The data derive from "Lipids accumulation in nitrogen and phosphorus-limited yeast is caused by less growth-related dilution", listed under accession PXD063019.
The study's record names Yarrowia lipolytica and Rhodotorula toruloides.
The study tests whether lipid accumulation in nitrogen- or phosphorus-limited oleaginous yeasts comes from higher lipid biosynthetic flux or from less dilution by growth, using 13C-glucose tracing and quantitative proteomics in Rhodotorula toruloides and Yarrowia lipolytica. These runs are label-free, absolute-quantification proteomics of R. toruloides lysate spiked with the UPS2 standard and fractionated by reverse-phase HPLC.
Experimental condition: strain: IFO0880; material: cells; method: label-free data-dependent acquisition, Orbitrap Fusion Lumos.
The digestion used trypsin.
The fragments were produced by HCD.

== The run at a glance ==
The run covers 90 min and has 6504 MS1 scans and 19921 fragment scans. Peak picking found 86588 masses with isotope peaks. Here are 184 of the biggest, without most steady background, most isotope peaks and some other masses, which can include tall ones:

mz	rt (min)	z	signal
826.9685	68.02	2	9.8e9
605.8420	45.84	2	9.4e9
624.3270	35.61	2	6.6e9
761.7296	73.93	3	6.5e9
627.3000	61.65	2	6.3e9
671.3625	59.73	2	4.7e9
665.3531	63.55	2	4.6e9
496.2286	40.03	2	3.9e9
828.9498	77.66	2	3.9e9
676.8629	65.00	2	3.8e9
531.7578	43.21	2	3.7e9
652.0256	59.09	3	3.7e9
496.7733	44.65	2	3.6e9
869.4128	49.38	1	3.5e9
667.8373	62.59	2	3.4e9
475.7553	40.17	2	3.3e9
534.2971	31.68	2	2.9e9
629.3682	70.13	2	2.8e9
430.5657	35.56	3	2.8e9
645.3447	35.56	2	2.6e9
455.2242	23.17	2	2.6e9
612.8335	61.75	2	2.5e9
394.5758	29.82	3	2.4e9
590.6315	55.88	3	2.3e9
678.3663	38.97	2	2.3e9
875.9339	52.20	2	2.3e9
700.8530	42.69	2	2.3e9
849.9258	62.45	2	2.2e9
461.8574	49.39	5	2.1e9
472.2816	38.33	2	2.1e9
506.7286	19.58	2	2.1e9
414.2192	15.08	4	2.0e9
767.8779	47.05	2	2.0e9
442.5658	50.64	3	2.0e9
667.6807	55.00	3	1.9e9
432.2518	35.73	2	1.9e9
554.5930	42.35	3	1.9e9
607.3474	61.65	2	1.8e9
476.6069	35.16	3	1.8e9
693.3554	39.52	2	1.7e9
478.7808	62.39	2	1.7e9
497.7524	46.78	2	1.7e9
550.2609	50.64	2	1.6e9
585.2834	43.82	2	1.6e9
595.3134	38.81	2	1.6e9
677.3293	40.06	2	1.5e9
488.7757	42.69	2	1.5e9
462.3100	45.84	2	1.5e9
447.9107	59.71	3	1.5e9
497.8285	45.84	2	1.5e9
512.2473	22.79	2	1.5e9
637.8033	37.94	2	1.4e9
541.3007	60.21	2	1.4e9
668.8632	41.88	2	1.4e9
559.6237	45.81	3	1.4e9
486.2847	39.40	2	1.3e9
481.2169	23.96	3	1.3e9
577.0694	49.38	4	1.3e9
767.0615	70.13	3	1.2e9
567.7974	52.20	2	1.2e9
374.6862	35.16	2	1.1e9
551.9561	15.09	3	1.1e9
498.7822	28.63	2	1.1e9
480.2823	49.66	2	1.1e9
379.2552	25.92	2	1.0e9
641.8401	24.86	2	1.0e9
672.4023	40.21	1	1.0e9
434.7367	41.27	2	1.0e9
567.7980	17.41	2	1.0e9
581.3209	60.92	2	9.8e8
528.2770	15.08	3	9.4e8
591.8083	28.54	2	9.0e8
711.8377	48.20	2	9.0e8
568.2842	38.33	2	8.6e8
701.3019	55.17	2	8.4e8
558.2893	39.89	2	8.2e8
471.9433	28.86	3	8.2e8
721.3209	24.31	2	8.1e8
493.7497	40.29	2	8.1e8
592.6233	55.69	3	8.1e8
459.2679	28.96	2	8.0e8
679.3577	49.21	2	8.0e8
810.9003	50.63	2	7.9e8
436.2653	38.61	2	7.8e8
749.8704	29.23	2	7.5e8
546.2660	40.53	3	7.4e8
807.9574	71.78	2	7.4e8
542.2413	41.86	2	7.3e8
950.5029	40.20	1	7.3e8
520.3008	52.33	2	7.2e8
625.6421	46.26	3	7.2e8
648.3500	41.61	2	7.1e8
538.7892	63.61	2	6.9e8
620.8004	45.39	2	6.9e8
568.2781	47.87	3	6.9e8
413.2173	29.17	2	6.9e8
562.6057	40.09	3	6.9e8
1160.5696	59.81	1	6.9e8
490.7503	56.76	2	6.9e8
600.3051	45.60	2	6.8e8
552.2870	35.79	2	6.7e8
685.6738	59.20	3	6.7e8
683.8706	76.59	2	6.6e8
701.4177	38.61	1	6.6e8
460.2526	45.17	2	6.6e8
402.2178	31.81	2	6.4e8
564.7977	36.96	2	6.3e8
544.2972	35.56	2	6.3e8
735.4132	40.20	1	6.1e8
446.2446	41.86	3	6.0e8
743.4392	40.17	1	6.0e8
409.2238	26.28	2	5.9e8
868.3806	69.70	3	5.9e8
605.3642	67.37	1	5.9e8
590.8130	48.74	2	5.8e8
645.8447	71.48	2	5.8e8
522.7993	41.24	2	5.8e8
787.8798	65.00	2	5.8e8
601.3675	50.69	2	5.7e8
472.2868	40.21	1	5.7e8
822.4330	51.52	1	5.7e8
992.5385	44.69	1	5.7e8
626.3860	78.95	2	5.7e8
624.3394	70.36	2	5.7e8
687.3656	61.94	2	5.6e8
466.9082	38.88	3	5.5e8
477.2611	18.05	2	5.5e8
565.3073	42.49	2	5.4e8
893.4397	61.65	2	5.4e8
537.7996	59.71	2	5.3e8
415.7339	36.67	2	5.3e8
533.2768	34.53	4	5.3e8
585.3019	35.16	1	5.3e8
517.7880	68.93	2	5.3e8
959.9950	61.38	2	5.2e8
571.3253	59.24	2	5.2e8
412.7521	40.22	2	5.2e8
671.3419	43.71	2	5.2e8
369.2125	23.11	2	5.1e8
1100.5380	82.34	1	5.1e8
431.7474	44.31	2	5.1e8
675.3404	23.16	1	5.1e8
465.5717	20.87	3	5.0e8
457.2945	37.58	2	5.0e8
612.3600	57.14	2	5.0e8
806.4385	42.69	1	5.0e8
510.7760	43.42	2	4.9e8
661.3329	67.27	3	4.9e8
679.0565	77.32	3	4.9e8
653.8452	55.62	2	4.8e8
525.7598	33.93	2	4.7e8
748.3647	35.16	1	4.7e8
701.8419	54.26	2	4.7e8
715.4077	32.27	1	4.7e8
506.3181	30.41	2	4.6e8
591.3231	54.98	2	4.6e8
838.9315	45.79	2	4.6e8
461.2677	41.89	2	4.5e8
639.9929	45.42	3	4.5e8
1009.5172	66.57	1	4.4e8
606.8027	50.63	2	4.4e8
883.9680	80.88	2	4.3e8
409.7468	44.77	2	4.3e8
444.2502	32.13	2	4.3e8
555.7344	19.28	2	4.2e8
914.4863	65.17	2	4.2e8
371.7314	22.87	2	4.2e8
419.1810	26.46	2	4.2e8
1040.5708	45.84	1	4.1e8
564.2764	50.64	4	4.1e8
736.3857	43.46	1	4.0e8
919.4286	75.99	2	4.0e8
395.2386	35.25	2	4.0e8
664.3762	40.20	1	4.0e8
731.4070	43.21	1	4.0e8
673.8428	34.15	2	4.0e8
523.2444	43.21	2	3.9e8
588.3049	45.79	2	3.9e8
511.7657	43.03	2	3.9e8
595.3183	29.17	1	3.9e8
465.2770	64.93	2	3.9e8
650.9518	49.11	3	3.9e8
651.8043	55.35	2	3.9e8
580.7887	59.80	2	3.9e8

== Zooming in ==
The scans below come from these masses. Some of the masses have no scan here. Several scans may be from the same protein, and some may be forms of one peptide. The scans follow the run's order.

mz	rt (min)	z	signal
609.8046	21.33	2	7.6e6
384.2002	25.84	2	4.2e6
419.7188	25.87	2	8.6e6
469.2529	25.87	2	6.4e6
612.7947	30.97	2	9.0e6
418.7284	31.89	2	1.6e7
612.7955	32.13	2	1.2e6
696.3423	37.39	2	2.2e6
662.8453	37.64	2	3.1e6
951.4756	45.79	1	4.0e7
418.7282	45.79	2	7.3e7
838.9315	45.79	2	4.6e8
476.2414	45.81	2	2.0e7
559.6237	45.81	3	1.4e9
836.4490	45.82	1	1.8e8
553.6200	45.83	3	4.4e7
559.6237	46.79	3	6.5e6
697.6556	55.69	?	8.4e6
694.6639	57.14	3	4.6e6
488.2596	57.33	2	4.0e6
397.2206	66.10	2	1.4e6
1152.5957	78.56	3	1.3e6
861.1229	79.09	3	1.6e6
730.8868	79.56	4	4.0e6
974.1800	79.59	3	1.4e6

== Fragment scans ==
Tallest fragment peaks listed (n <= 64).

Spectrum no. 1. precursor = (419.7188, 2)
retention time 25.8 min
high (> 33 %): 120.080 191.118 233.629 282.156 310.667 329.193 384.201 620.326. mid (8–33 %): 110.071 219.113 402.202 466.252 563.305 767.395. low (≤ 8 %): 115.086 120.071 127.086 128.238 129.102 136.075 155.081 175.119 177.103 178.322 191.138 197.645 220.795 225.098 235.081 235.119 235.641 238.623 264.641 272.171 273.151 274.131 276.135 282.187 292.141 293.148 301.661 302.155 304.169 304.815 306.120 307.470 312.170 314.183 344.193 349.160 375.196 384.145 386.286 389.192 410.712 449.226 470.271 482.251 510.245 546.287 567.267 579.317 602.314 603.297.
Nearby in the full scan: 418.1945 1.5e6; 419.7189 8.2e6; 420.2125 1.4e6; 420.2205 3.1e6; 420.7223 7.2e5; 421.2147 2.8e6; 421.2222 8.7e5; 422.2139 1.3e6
Sequence: AFGPHGPR (0.99)
Assignments: 110.07 = immonium H, 120.08 = immonium F, 127.09 = internal GP-CO, 155.08 = internal GP, 175.12 = y1+, 191.12 = a2+, 219.11 = b2+, 233.63 = y4++, 235.12 = internal PH, 272.17 = y2+, 276.14 = b3+, 282.16 = y5++, 292.14 = internal GPH, 302.16 = y6-NH3++, 310.67 = y6++, 312.17 = y3-NH3+, 329.19 = y3+, 349.16 = internal GPHG, 384.20 = y7++, 389.19 = internal PHGP, 410.71 = precursor-H2O++, 449.23 = y4-NH3+, 466.25 = y4+, 482.25 = a5+, 510.25 = b5+, 563.31 = y5+, 567.27 = b6+, 603.30 = y6-NH3+, 620.33 = y6+, 767.40 = y7+

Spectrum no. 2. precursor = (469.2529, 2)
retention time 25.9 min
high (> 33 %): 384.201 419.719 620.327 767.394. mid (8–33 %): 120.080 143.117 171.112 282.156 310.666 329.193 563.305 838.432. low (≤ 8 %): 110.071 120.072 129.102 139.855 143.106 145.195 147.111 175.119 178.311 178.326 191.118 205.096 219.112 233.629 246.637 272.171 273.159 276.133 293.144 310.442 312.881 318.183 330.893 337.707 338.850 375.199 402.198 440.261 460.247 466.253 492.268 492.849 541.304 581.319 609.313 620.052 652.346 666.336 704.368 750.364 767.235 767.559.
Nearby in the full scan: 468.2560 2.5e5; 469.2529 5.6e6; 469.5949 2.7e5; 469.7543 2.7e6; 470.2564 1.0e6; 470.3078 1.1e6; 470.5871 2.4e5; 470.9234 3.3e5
Against scan 1, this peptide measures about 99.07 Da heavier. The two peak together, so the shorter may have broken off the longer in the ion source. Shared peaks include that scan's y4+, y4++, y5+, y5++, y6+, y6++, y7+ and y7++. Shifted by that mass: that scan's b2+ to 318.18 (b3+ here), b3+ to 375.20 (b4+ here), b5+ to 609.31 (b6+ here), b6+ to 666.34 (b7+ here).
Sequence: VAFGPHGPR (0.99)
Assignments: 110.07 = immonium H, 120.08 = immonium F, 143.12 = a2+, 171.11 = b2+, 175.12 = y1+, 191.12 = internal AF-CO, 205.10 = internal FG, 219.11 = internal AF, 233.63 = y4++, 272.17 = y2+, 276.13 = internal AFG, 282.16 = y5++, 310.67 = y6++, 318.18 = b3+, 329.19 = y3+, 375.20 = b4+, 384.20 = y7++, 419.72 = y8++, 460.25 = precursor-H2O++, 466.25 = y4+, 563.31 = y5+, 581.32 = a6+, 609.31 = b6+, 620.33 = y6+, 666.34 = b7+, 750.36 = y7-NH3+, 767.39 = y7+, 838.43 = y8+

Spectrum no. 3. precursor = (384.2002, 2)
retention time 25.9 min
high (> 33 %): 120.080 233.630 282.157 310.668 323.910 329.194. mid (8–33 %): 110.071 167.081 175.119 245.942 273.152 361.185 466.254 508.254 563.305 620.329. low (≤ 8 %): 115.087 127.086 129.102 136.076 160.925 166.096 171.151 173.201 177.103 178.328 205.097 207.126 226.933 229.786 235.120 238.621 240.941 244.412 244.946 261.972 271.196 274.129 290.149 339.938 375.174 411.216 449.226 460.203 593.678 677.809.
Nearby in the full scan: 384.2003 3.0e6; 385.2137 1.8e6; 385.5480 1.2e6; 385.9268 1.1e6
Against scan 1, this peptide measures about 71.04 Da lighter. Recurring here: that scan's y1+, y3+, y4+, y4++, y5+, y5++, y6+ and y6++. Moved by the same mass: that scan's b3+ to 205.10 (b2+ here).
Sequence: FGPHGPR (0.98)
Assignments: 110.07 = immonium H, 120.08 = immonium F, 175.12 = y1+, 177.10 = a2+, 205.10 = b2+, 207.13 = internal PH-CO, 233.63 = y4++, 235.12 = internal PH, 282.16 = y5++, 310.67 = y6++, 329.19 = y3+, 449.23 = y4-NH3+, 466.25 = y4+, 563.31 = y5+, 620.33 = y6+

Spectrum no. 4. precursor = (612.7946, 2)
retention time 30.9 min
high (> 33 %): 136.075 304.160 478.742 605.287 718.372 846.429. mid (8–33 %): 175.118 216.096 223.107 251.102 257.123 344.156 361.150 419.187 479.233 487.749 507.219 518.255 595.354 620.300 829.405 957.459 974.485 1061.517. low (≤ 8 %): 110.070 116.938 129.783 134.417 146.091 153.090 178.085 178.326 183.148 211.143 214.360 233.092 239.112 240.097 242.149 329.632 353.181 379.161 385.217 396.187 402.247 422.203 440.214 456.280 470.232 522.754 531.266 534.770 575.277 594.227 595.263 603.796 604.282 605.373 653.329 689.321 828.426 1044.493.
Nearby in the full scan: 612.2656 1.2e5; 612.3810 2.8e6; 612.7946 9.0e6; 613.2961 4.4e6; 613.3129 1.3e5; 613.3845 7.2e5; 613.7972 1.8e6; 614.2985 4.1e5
Sequence: YSQQLSVDER (0.99)
Assignments: 136.08 = immonium Y, 175.12 = y1+, 216.10 = internal SQ, 223.11 = a2+, 233.09 = b2-H2O+, 242.15 = internal QL, 251.10 = b2+, 257.12 = internal QQ, 304.16 = y2+, 344.16 = internal SQQ, 361.15 = b3-H2O+, 379.16 = b3+, 419.19 = y3+, 478.74 = y8-H2O++, 479.23 = y8-NH3++, 487.75 = y8++, 507.22 = b4+, 518.26 = y4+, 522.75 = y9-NH3++, 531.27 = y9++, 604.28 = precursor-NH3++, 605.29 = y5+, 620.30 = b5+, 689.32 = b6-H2O+, 718.37 = y6+, 829.41 = y7-NH3+, 846.43 = y7+, 957.46 = y8-NH3+, 974.49 = y8+, 1044.49 = y9-NH3+, 1061.52 = y9+

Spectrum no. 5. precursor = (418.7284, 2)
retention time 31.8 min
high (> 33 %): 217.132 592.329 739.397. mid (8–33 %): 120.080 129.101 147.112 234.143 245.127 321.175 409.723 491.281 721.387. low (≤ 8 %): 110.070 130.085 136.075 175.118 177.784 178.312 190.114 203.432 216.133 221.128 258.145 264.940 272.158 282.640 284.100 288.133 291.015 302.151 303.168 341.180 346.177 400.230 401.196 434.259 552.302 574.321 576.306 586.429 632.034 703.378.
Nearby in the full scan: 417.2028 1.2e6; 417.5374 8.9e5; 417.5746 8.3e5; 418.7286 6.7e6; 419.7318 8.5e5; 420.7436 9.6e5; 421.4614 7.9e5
Sequence: PFTGLSSK (0.99)
Assignments: 120.08 = immonium F, 129.10 = y1-H2O+, 130.09 = y1-NH3+, 147.11 = y1+, 216.13 = y2-H2O+, 217.13 = a2+, 234.14 = y2+, 245.13 = b2+, 258.15 = internal GLS, 272.16 = internal TGL, 303.17 = y3-H2O+, 321.18 = y3+, 346.18 = b3+, 409.72 = precursor-H2O++, 434.26 = y4+, 491.28 = y5+, 574.32 = y6-H2O+, 592.33 = y6+, 721.39 = y7-H2O+, 739.40 = y7+

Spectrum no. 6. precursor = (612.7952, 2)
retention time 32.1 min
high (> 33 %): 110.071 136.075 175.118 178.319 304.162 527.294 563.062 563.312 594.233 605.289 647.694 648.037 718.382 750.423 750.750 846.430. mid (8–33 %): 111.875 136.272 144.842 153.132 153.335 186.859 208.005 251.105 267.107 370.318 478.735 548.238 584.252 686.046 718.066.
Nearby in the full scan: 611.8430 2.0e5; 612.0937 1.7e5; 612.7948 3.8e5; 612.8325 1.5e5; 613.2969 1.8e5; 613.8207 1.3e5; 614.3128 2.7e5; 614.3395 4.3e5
The same precursor as scan 4. Shared peaks include that scan's b2+, y1+, y2+, y5+, y6+ and y7+.
Sequence: YSQQLSVDER (0.99)
Assignments: 136.08 = immonium Y, 175.12 = y1+, 251.11 = b2+, 304.16 = y2+, 478.74 = y8-H2O++, 605.29 = y5+, 718.38 = y6+, 846.43 = y7+

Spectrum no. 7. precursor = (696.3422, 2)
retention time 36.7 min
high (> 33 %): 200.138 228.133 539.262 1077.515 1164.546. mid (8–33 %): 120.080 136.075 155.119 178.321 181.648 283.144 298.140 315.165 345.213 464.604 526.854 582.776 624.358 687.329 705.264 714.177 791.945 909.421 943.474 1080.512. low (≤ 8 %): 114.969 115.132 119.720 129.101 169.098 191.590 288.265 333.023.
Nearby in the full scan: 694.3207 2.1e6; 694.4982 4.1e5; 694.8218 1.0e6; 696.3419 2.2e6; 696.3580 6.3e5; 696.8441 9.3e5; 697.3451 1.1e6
Sequence: NLSPAEQEQTFK (0.90)
Assignments: 120.08 = immonium F, 129.10 = y1-H2O+, 200.14 = a2+, 228.13 = b2+, 298.14 = b3-NH3+, 315.17 = b3+, 539.26 = y9++, 582.78 = y10++, 687.33 = precursor-H2O++, 909.42 = y7+, 1077.52 = y9+, 1164.55 = y10+

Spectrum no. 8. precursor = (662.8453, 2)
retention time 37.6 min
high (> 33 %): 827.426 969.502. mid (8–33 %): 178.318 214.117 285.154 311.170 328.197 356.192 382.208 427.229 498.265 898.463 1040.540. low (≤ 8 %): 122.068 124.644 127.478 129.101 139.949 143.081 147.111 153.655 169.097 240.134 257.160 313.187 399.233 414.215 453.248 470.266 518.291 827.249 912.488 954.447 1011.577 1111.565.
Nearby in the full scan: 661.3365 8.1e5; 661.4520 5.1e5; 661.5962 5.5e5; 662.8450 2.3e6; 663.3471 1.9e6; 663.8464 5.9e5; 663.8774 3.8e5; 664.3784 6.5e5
Sequence: AAAAAAAPPDLETR (0.99)
Assignments: 143.08 = b2+, 169.10 = internal AP, 214.12 = b3+, 240.13 = internal AAP, 257.16 = a4+, 285.15 = b4+, 311.17 = internal AAAP, 328.20 = a5+, 356.19 = b5+, 399.23 = a6+, 414.22 = y7++, 427.23 = b6+, 498.27 = b7+, 518.29 = y4+, 827.43 = y7+, 898.46 = y8+, 969.50 = y9+, 1040.54 = y10+, 1111.57 = y11+

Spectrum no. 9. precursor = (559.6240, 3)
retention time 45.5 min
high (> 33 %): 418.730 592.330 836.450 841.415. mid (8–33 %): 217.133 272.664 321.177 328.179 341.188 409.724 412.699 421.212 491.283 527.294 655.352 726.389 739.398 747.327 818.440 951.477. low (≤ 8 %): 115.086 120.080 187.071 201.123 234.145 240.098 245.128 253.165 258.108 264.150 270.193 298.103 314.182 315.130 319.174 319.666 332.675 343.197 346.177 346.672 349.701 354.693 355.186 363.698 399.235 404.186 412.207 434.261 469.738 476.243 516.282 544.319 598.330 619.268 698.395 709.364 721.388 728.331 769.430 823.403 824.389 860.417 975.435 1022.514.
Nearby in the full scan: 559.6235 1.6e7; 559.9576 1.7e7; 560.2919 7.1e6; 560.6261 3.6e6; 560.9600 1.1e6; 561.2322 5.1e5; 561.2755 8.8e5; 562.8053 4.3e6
Compared with scan 5, the neutral mass is about 840.41 Da heavier. The peaks in common include that scan's y2+, y3+, y4+, y5+, y6+ and y7+.
Sequence: LREQQADPFTGLSSK (0.99)
Assignments: 120.08 = immonium F, 187.07 = internal AD, 201.12 = internal LS, 217.13 = internal PF-CO, 234.15 = y2+, 240.10 = internal EQ-H2O, 245.13 = internal PF, 253.17 = b2-NH3+, 258.11 = internal EQ, 264.15 = b4++, 270.19 = b2+, 315.13 = internal QAD, 319.17 = b5-H2O++, 319.67 = b5-NH3++, 321.18 = y3+, 328.18 = b5++, 346.18 = internal PFT, 354.69 = b6-H2O++, 355.19 = b6-NH3++, 363.70 = b6++, 399.24 = b3+, 409.72 = y8-H2O++, 412.21 = b7-H2O++, 412.70 = b7-NH3++, 418.73 = y8++, 421.21 = b7++, 434.26 = y4+, 469.74 = b8++, 476.24 = y9++, 491.28 = y5+, 516.28 = internal PFTGL, 527.29 = b4+, 592.33 = y6+, 655.35 = b5+, 698.40 = a6+, 709.36 = b6-NH3+, 721.39 = y7-H2O+, 726.39 = b6+, 739.40 = y7+, 818.44 = y8-H2O+, 823.40 = b7-H2O+, 824.39 = b7-NH3+, 836.45 = y8+, 841.42 = b7+, 951.48 = y9+, 1022.51 = y10+

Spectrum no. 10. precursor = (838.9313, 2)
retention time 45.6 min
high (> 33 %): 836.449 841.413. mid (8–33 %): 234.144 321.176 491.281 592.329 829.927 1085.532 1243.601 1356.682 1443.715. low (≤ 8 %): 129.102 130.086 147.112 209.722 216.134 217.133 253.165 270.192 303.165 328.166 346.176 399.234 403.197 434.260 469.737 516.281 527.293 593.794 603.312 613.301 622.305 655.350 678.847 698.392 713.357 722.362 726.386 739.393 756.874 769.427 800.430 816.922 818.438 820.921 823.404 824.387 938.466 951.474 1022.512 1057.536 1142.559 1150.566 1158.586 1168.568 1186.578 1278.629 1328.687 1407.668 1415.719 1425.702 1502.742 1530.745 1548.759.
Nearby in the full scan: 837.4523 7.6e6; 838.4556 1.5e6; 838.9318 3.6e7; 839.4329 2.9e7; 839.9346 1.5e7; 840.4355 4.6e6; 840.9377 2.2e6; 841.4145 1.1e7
The same neutral mass as scan 9, at another charge and at about the same time. Shared peaks include that scan's y3+, y4+, y5+, y6+, y7+, y8+, y9+ and y10+.
Sequence: LREQQADPFTGLSSK (0.99)
Assignments: 129.10 = y1-H2O+, 130.09 = y1-NH3+, 147.11 = y1+, 216.13 = y2-H2O+, 234.14 = y2+, 253.17 = b2-NH3+, 270.19 = b2+, 303.17 = y3-H2O+, 321.18 = y3+, 328.17 = internal PFT-H2O, 346.18 = internal PFT, 399.23 = b3+, 403.20 = internal PFTG, 434.26 = y4+, 469.74 = b8++, 491.28 = y5+, 516.28 = internal PFTGL, 527.29 = b4+, 592.33 = y6+, 593.79 = b10++, 603.31 = internal PFTGLS, 613.30 = b11-H2O++, 622.31 = b11++, 655.35 = b5+, 678.85 = b12++, 698.39 = a6+, 713.36 = b13-H2O++, 722.36 = b13++, 726.39 = b6+, 739.39 = y7+, 756.87 = b14-H2O++, 818.44 = y8-H2O+, 823.40 = b7-H2O+, 824.39 = b7-NH3+, 829.93 = precursor-H2O++, 836.45 = y8+, 841.41 = b7+, 938.47 = b8+, 951.47 = y9+, 1022.51 = y10+, 1057.54 = a9+, 1085.53 = b9+, 1150.57 = y11+, 1158.59 = a10+, 1168.57 = b10-H2O+, 1186.58 = b10+, 1243.60 = b11+, 1278.63 = y12+, 1328.69 = a12+, 1356.68 = b12+, 1407.67 = y13+, 1415.72 = a13+, 1425.70 = b13-H2O+, 1443.72 = b13+, 1530.75 = b14+

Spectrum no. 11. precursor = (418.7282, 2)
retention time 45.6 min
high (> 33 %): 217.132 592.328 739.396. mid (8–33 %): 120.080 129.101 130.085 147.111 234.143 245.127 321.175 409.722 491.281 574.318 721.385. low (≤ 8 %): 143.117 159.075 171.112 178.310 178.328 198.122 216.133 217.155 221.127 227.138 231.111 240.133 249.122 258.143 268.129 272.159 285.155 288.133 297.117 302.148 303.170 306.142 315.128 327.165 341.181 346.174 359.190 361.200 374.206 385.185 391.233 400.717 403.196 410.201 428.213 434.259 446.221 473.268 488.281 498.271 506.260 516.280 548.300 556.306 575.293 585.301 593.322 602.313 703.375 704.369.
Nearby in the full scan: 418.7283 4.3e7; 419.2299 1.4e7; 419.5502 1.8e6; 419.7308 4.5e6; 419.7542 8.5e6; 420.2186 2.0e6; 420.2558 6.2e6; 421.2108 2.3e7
The same precursor as scan 5, but 14 min later. Recurring here: scan 5's b3+, y1+, y2+, y3+, y4+, y5+, y6+ and y7+.
Sequence: PFTGLSSK (0.99)
Assignments: 120.08 = immonium F, 129.10 = y1-H2O+, 130.09 = y1-NH3+, 143.12 = internal GL-CO, 147.11 = y1+, 159.08 = internal TG, 171.11 = internal GL, 216.13 = y2-H2O+, 217.13 = a2+, 221.13 = internal FT-CO, 231.11 = internal FT-H2O, 234.14 = y2+, 240.13 = internal GLS-H2O, 245.13 = b2+, 249.12 = internal FT, 258.14 = internal GLS, 272.16 = internal TGL, 288.13 = internal FTG-H2O, 306.14 = internal FTG, 321.18 = y3+, 346.17 = b3+, 359.19 = internal TGLS, 385.19 = b4-H2O+, 403.20 = b4+, 409.72 = precursor-H2O++, 434.26 = y4+, 473.27 = y5-H2O+, 488.28 = a5+, 491.28 = y5+, 498.27 = b5-H2O+, 516.28 = b5+, 574.32 = y6-H2O+, 585.30 = b6-H2O+, 592.33 = y6+, 721.39 = y7-H2O+, 739.40 = y7+

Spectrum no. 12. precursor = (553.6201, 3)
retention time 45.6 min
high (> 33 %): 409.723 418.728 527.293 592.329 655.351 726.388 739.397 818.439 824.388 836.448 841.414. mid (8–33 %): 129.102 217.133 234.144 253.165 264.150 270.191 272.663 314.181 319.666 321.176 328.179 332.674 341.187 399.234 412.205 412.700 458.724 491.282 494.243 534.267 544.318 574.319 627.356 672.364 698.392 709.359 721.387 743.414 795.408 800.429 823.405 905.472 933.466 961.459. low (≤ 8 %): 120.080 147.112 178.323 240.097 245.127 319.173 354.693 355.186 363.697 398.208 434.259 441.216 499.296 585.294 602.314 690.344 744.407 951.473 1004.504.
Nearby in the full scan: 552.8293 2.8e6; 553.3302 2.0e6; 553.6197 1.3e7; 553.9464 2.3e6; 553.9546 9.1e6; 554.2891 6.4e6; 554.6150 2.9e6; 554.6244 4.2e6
Relative to scan 10, the neutral mass is about 18.01 Da lighter. The peaks in common include that scan's y1+, y2+, y3+, y4+, y5+, y6+, y7+ and y8+. Shifted by that mass: that scan's b7+ to 823.41, y9+ to 933.47, y10+ to 1004.50.
Sequence: LREQQAD[Dehydrated]PFTGLSSK (0.65); LREQQADPFT[Dehydrated]GLSSK (0.05); anything else (0.30)
Assignments, assuming the first: 120.08 = immonium F, 129.10 = y1-H2O+, 147.11 = y1+, 217.13 = internal PF-CO, 234.14 = y2+, 245.13 = internal PF, 253.17 = b2-NH3+, 264.15 = b4++, 270.19 = b2+, 319.17 = b5-H2O++, 319.67 = b5-NH3++, 321.18 = y3+, 328.18 = b5++, 354.69 = b6-H2O++, 355.19 = b6-NH3++, 363.70 = b6++, 399.23 = b3+, 409.72 = y8-H2O++, 412.21 = b7++, 418.73 = y8++, 434.26 = y4+, 458.72 = y9-NH3++, 491.28 = y5+, 494.24 = y10-NH3++, 499.30 = a4+, 527.29 = b4+, 534.27 = b9++, 574.32 = y6-H2O+, 592.33 = y6+, 627.36 = a5+, 655.35 = b5+, 698.39 = a6+, 709.36 = b6-NH3+, 721.39 = y7-H2O+, 726.39 = b6+, 739.40 = y7+, 795.41 = a7+, 818.44 = y8-H2O+, 823.41 = b7+, 836.45 = y8+, 933.47 = y9+, 1004.50 = y10+

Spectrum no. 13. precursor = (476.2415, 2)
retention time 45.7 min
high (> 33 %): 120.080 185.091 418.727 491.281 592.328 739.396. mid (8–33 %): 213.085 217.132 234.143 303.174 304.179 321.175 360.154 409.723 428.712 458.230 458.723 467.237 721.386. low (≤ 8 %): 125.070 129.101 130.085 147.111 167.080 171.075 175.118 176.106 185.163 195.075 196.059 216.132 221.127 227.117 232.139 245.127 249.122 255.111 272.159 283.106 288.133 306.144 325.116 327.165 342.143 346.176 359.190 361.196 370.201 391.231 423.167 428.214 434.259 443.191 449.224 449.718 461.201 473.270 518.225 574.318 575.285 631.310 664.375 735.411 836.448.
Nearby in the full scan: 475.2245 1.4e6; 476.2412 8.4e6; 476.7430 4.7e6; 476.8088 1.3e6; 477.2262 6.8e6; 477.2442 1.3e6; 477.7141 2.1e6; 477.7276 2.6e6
Relative to scan 5, this peptide measures about 115.03 Da heavier. The peaks in common include that scan's y1+, y2+, y3+, y4+, y5+, y6+ and y7+. Shifted by that mass: that scan's b2+ to 360.15 (b3+ here), b3+ to 461.20 (b4+ here).
Sequence: DPFTGLSSK (0.99)
Assignments: 120.08 = immonium F, 129.10 = y1-H2O+, 130.09 = y1-NH3+, 147.11 = y1+, 185.09 = a2+, 195.08 = b2-H2O+, 213.09 = b2+, 216.13 = y2-H2O+, 217.13 = internal PF-CO, 221.13 = internal FT-CO, 234.14 = y2+, 245.13 = internal PF, 249.12 = internal FT, 272.16 = internal TGL, 288.13 = internal FTG-H2O, 306.14 = internal FTG, 321.18 = y3+, 342.14 = b3-H2O+, 346.18 = internal PFT, 359.19 = internal TGLS, 360.15 = b3+, 361.20 = y7-H2O++, 370.20 = y7++, 409.72 = y8-H2O++, 418.73 = y8++, 434.26 = y4+, 443.19 = b4-H2O+, 461.20 = b4+, 467.24 = precursor-H2O++, 473.27 = y5-H2O+, 491.28 = y5+, 518.23 = b5+, 574.32 = y6-H2O+, 592.33 = y6+, 631.31 = b6+, 721.39 = y7-H2O+, 739.40 = y7+, 836.45 = y8+

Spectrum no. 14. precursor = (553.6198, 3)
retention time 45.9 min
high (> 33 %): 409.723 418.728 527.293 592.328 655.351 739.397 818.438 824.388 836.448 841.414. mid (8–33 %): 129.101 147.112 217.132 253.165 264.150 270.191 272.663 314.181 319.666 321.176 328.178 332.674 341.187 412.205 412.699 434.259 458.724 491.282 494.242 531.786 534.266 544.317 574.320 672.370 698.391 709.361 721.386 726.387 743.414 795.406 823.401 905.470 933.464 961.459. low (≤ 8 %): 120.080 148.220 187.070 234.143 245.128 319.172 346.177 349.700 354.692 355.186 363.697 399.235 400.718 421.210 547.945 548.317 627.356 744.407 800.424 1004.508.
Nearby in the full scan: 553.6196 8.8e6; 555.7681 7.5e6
Sequence: not identified

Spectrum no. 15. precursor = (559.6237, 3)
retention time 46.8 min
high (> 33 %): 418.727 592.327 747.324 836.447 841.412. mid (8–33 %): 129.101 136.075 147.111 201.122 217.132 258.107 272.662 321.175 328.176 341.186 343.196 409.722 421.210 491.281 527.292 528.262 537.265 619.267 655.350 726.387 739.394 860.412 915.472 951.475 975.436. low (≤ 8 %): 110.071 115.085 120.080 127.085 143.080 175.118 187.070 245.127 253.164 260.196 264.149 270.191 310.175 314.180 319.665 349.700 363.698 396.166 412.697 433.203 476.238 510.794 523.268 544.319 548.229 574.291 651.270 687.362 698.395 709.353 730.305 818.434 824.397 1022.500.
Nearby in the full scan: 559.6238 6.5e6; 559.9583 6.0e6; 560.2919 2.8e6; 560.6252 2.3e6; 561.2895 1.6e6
The same precursor as scan 9. Shared peaks include that scan's y5+, y6+, y7+, y8+, y8++, y9+, y9++ and y10+.
Sequence: LREQQADPFTGLSSK (0.99)
Assignments: 120.08 = immonium F, 127.09 = b2-NH3++, 129.10 = y1-H2O+, 147.11 = y1+, 187.07 = internal AD, 201.12 = internal LS, 217.13 = internal PF-CO, 245.13 = internal PF, 253.16 = b2-NH3+, 258.11 = internal EQ, 264.15 = b4++, 270.19 = b2+, 319.67 = b5-NH3++, 321.18 = y3+, 328.18 = b5++, 363.70 = b6++, 409.72 = y8-H2O++, 412.70 = b7-NH3++, 418.73 = y8++, 421.21 = b7++, 476.24 = y9++, 491.28 = y5+, 527.29 = b4+, 592.33 = y6+, 655.35 = b5+, 698.40 = a6+, 709.35 = b6-NH3+, 726.39 = b6+, 739.39 = y7+, 818.43 = y8-H2O+, 836.45 = y8+, 841.41 = b7+, 951.48 = y9+, 1022.50 = y10+

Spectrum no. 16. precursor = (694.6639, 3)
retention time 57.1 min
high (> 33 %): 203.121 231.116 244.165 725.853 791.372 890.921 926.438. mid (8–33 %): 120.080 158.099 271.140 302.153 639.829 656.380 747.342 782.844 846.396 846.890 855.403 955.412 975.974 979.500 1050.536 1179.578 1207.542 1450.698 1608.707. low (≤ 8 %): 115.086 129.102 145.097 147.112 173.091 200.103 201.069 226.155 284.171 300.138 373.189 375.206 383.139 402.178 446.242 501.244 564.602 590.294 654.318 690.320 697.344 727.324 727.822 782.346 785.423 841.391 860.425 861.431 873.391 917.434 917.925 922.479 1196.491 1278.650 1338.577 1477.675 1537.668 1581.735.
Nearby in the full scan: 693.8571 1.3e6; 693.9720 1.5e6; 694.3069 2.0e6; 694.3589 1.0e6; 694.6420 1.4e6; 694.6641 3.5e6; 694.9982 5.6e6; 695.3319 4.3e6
Sequence: MVAAQMGDVEAGHEPLAMPK (0.99)
Assignments: 129.10 = y1-H2O+, 147.11 = y1+, 200.10 = internal AQ, 203.12 = a2+, 226.16 = y2-H2O+, 231.12 = b2+, 244.17 = y2+, 271.14 = internal AAQ, 300.14 = internal AMP, 302.15 = b3+, 373.19 = b4+, 375.21 = y3+, 402.18 = internal AAQM, 446.24 = y4+, 501.24 = b5+, 590.29 = y11++, 639.83 = y12++, 656.38 = y6+, 697.34 = y13++, 725.85 = y14++, 785.42 = y7+, 791.37 = y15++, 846.40 = y16-H2O++, 846.89 = y16-NH3++, 855.40 = y16++, 890.92 = y17++, 917.43 = y18-H2O++, 917.93 = y18-NH3++, 922.48 = y8+, 926.44 = y18++, 975.97 = y19++, 979.50 = y9+, 1050.54 = y10+, 1179.58 = y11+, 1278.65 = y12+, 1450.70 = y14+, 1581.74 = y15+

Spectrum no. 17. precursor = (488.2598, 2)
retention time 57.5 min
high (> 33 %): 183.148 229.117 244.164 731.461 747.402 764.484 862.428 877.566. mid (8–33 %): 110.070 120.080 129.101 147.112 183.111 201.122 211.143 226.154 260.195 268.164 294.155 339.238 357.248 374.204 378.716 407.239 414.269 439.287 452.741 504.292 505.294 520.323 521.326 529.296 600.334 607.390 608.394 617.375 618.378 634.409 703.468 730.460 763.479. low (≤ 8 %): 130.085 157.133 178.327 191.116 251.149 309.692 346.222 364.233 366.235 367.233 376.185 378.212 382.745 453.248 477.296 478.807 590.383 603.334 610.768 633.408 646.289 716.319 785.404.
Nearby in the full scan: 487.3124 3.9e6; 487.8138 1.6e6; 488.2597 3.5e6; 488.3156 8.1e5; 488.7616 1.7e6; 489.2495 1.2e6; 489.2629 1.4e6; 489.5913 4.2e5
Sequence: LDFADGPLK (0.99)
Assignments: 120.08 = immonium F, 129.10 = y1-H2O+, 130.09 = y1-NH3+, 147.11 = y1+, 201.12 = a2+, 229.12 = b2+, 260.20 = y2+, 268.16 = internal GPL, 339.24 = y3-H2O+, 357.25 = y3+, 374.20 = y7++, 376.19 = b3+, 414.27 = y4+, 529.30 = y5+, 600.33 = y6+, 716.32 = b7+, 747.40 = y7+, 862.43 = y8+

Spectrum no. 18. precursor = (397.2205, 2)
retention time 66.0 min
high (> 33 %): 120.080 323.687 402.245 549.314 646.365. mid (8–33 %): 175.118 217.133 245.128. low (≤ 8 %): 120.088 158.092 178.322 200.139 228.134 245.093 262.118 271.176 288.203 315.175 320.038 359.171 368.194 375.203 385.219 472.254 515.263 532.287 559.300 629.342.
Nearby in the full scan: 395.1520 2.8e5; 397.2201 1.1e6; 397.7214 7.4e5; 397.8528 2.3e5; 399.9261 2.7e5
Sequence: no peptide assigned

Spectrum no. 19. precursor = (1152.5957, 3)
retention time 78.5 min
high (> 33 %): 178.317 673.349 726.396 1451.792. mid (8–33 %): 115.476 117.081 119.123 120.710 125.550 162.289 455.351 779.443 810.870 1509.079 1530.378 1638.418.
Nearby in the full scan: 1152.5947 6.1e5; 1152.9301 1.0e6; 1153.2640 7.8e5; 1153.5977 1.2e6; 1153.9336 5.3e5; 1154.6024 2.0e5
Sequence: SALHPSAPTSQSGLDGGGITGLPPPAVAFVPPGTSSK (0.60); anything else (0.40)
Assignments: 673.35 = y7+, 726.40 = y15++, 810.87 = b18++, 1451.79 = y15+

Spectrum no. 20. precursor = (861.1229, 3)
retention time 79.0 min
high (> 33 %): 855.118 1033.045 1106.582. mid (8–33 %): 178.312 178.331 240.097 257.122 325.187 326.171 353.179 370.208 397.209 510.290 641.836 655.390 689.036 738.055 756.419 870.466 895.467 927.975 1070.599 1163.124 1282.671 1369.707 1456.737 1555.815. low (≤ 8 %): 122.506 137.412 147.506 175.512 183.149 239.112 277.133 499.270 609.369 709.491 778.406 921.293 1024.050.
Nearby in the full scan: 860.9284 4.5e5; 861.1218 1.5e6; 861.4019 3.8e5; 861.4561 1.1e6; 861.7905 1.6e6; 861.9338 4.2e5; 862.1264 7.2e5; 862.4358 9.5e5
Sequence: QQIFPIDAIVSSPDSNLTPTGPRK (0.90)
Assignments: 239.11 = b2-H2O+, 240.10 = b2-NH3+, 257.12 = b2+, 326.17 = internal PID, 353.18 = b3-NH3+, 370.21 = b3+, 397.21 = internal PIDA, 499.27 = b4-H2O+, 510.29 = internal PIDAI, 641.84 = y12++, 655.39 = y6+, 738.06 = y21+++, 778.41 = y15++, 855.12 = precursor-H2O+++, 870.47 = y17++, 895.47 = b8-H2O+, 927.98 = y18++, 1024.05 = y20-H2O++, 1033.05 = y20++, 1070.60 = y10+, 1106.58 = y21++, 1163.12 = y22++, 1282.67 = y12+, 1369.71 = y13+, 1456.74 = y14+, 1555.82 = y15+

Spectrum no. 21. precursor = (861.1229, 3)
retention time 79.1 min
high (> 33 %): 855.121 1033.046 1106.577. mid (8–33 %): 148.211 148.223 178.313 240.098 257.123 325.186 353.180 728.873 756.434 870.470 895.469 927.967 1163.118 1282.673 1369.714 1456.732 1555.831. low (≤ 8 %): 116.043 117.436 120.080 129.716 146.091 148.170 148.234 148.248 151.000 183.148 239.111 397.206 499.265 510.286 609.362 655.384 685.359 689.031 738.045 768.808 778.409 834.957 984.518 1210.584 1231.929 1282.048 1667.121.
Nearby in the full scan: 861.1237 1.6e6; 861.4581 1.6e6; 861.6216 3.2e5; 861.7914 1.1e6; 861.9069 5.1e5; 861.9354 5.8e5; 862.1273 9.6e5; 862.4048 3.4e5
The same precursor as scan 20 and at about the same time. The peaks in common include scan 20's y14+, y15+, y15++, y17++, y18++, y20++, y21++ and y22++.
Sequence: QQIFPIDAIVSSPDSNLTPTGPRK (0.99)
Assignments: 120.08 = immonium F, 239.11 = b2-H2O+, 240.10 = b2-NH3+, 257.12 = b2+, 353.18 = b3-NH3+, 397.21 = internal PIDA, 499.27 = b4-H2O+, 609.36 = internal PIDAIV, 655.38 = y6+, 685.36 = y13++, 728.87 = y14++, 756.43 = y7+, 778.41 = y15++, 834.96 = y16++, 855.12 = precursor-H2O+++, 870.47 = y17++, 895.47 = b8-H2O+, 927.97 = y18++, 984.52 = y19++, 1033.05 = y20++, 1106.58 = y21++, 1163.12 = y22++, 1282.67 = y12+, 1369.71 = y13+, 1456.73 = y14+, 1555.83 = y15+

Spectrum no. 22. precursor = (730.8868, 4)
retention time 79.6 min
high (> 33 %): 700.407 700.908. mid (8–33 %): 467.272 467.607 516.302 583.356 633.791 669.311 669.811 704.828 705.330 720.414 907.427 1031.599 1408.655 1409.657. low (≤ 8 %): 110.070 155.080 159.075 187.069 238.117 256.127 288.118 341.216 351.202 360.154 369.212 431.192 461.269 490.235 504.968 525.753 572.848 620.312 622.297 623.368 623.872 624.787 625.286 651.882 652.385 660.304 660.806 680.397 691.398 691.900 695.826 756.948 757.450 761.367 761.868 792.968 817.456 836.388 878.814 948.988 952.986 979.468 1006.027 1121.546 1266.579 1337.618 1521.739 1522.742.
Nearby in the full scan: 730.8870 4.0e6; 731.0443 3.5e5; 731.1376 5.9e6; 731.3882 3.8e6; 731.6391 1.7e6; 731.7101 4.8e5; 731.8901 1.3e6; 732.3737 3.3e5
Sequence: DATPNTHVAPFDAALPGTLPTLHPTPLR (0.99)
Assignments: 110.07 = immonium H, 155.08 = internal PG, 159.08 = a2+, 187.07 = b2+, 238.12 = internal PGT-H2O, 256.13 = internal PGT, 288.12 = b3+, 360.15 = b7-H2O++, 369.21 = internal LPGT, 431.19 = internal APFD, 467.27 = y13+++, 467.61 = y13+++ iso1, 504.97 = y14+++, 516.30 = y9++, 572.85 = y10++, 583.36 = y5+, 620.31 = internal PNTHVA, 623.37 = y11++, 623.87 = y11++ iso1, 624.79 = b12-H2O++, 625.29 = b12-NH3++, 633.79 = b12++, 651.88 = y12++, 652.39 = y12++ iso1, 660.30 = b13-H2O++, 660.81 = b13-H2O++ iso1, 669.31 = b13++, 669.81 = b13++ iso1, 691.40 = y13-H2O++, 691.90 = y13-NH3++, 695.83 = b14-H2O++, 700.41 = y13++, 700.91 = y13++ iso1, 704.83 = b14++, 705.33 = b14++ iso1, 720.41 = y6+, 756.95 = y14++, 757.45 = y14++ iso1, 761.37 = b15++, 761.87 = b15++ iso1, 836.39 = b8+, 907.43 = b9+, 1031.60 = y9+, 1266.58 = b12+, 1337.62 = b13+, 1408.66 = b14+, 1409.66 = b14+ iso1, 1521.74 = b15+, 1522.74 = b15+ iso1

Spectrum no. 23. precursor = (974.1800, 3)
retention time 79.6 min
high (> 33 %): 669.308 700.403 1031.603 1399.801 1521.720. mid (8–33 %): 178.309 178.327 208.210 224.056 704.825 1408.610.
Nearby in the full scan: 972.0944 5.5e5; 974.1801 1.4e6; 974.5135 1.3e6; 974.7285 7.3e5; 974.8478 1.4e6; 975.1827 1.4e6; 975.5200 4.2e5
Same neutral mass as scan 22, in a different charge state and at about the same time. Shared peaks include that scan's b13++, b14++, b15+, y9+ and y13++.
Sequence: DATPNTHVAPFDAALPGTLPTLHPTPLR (0.60); anything else (0.40)
Assignments: 669.31 = b13++, 700.40 = y13++, 704.83 = b14++, 1031.60 = y9+, 1399.80 = y13+, 1521.72 = b15+

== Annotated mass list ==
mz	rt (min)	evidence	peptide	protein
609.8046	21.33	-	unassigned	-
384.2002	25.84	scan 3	FGPHGPR	Cytochrome c oxidase subunit IV (A0A2T0AC31)
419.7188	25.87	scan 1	AFGPHGPR	Cytochrome c oxidase subunit IV (A0A2T0AC31)
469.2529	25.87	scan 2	VAFGPHGPR	Cytochrome c oxidase subunit IV (A0A2T0AC31)
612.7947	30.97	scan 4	YSQQLSVDER	Fungal specific transcription factor domain-domain containing protein (A0A2S9ZW80)
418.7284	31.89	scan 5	PFTGLSSK	Cytochrome c oxidase subunit IV (A0A2T0AC31)
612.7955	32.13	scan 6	YSQQLSVDER	Fungal specific transcription factor domain-domain containing protein (A0A2S9ZW80)
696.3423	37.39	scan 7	NLSPAEQEQTFK	Cytochrome c oxidase subunit IV (A0A2T0AC31)
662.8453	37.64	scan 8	AAAAAAAPPDLETR	PIN domain-like protein (A0A2S9ZVR1)
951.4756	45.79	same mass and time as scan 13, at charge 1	DPFTGLSSK	Cytochrome c oxidase subunit IV (A0A2T0AC31)
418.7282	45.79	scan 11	PFTGLSSK	Cytochrome c oxidase subunit IV (A0A2T0AC31)
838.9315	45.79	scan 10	LREQQADPFTGLSSK	Cytochrome c oxidase subunit IV (A0A2T0AC31)
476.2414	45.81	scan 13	DPFTGLSSK	Cytochrome c oxidase subunit IV (A0A2T0AC31)
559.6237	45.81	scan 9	LREQQADPFTGLSSK	Cytochrome c oxidase subunit IV (A0A2T0AC31)
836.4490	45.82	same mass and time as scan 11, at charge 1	PFTGLSSK	Cytochrome c oxidase subunit IV (A0A2T0AC31)
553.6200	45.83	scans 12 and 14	LREQQAD[Dehydrated]PFTGLSSK (uncertain)	Cytochrome c oxidase subunit IV (A0A2T0AC31), if the peptide is right
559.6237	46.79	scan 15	LREQQADPFTGLSSK	Cytochrome c oxidase subunit IV (A0A2T0AC31)
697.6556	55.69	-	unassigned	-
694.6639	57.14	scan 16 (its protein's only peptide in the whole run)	MVAAQMGDVEAGHEPLAMPK	BY PROTMAP: gi|647396450|emb|CDR38666.1| RHTO0S03e11914g1_1 [Rhodosporidium toruloides] (A0A0K3CP02) (rests on one peptide)
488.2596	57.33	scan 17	LDFADGPLK	histidine kinase (A0A0K3C9L4)
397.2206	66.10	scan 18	unassigned	-
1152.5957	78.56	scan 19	SALHPSAPTSQSGLDGGGITGLPPPAVAFVPPGTSSK (uncertain)	histidine kinase (A0A0K3C9L4), if the peptide is right
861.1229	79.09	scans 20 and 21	QQIFPIDAIVSSPDSNLTPTGPRK	Fungal specific transcription factor domain-domain containing protein (A0A2S9ZW80)
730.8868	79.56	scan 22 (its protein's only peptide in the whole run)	DATPNTHVAPFDAALPGTLPTLHPTPLR	Glutamyl-tRNA(Gln) amidotransferase subunit B, mitochondrial (A0A2S9ZWT4) (rests on one peptide)
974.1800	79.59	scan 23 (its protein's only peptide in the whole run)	DATPNTHVAPFDAALPGTLPTLHPTPLR (uncertain)	Glutamyl-tRNA(Gln) amidotransferase subunit B, mitochondrial (A0A2S9ZWT4), if the peptide is right (rests on one peptide)

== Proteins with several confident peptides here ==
- Scans 1, 2, 3, 5, 7, 9, 10, 11, 13 and 15: 7 peptides of Cytochrome c oxidase subunit IV (AAT19DRAFT_13628, A0A2T0AC31). These scans cover residues 37-48, 72-80 and 131-145 of its 155 residues. Scan 12 may belong here too.
- Scans 4, 6, 20 and 21: 2 peptides of Fungal specific transcription factor domain-domain containing protein (AAT19DRAFT_11658, A0A2S9ZW80). These scans cover residues 236-259 and 291-300 of its 985 residues.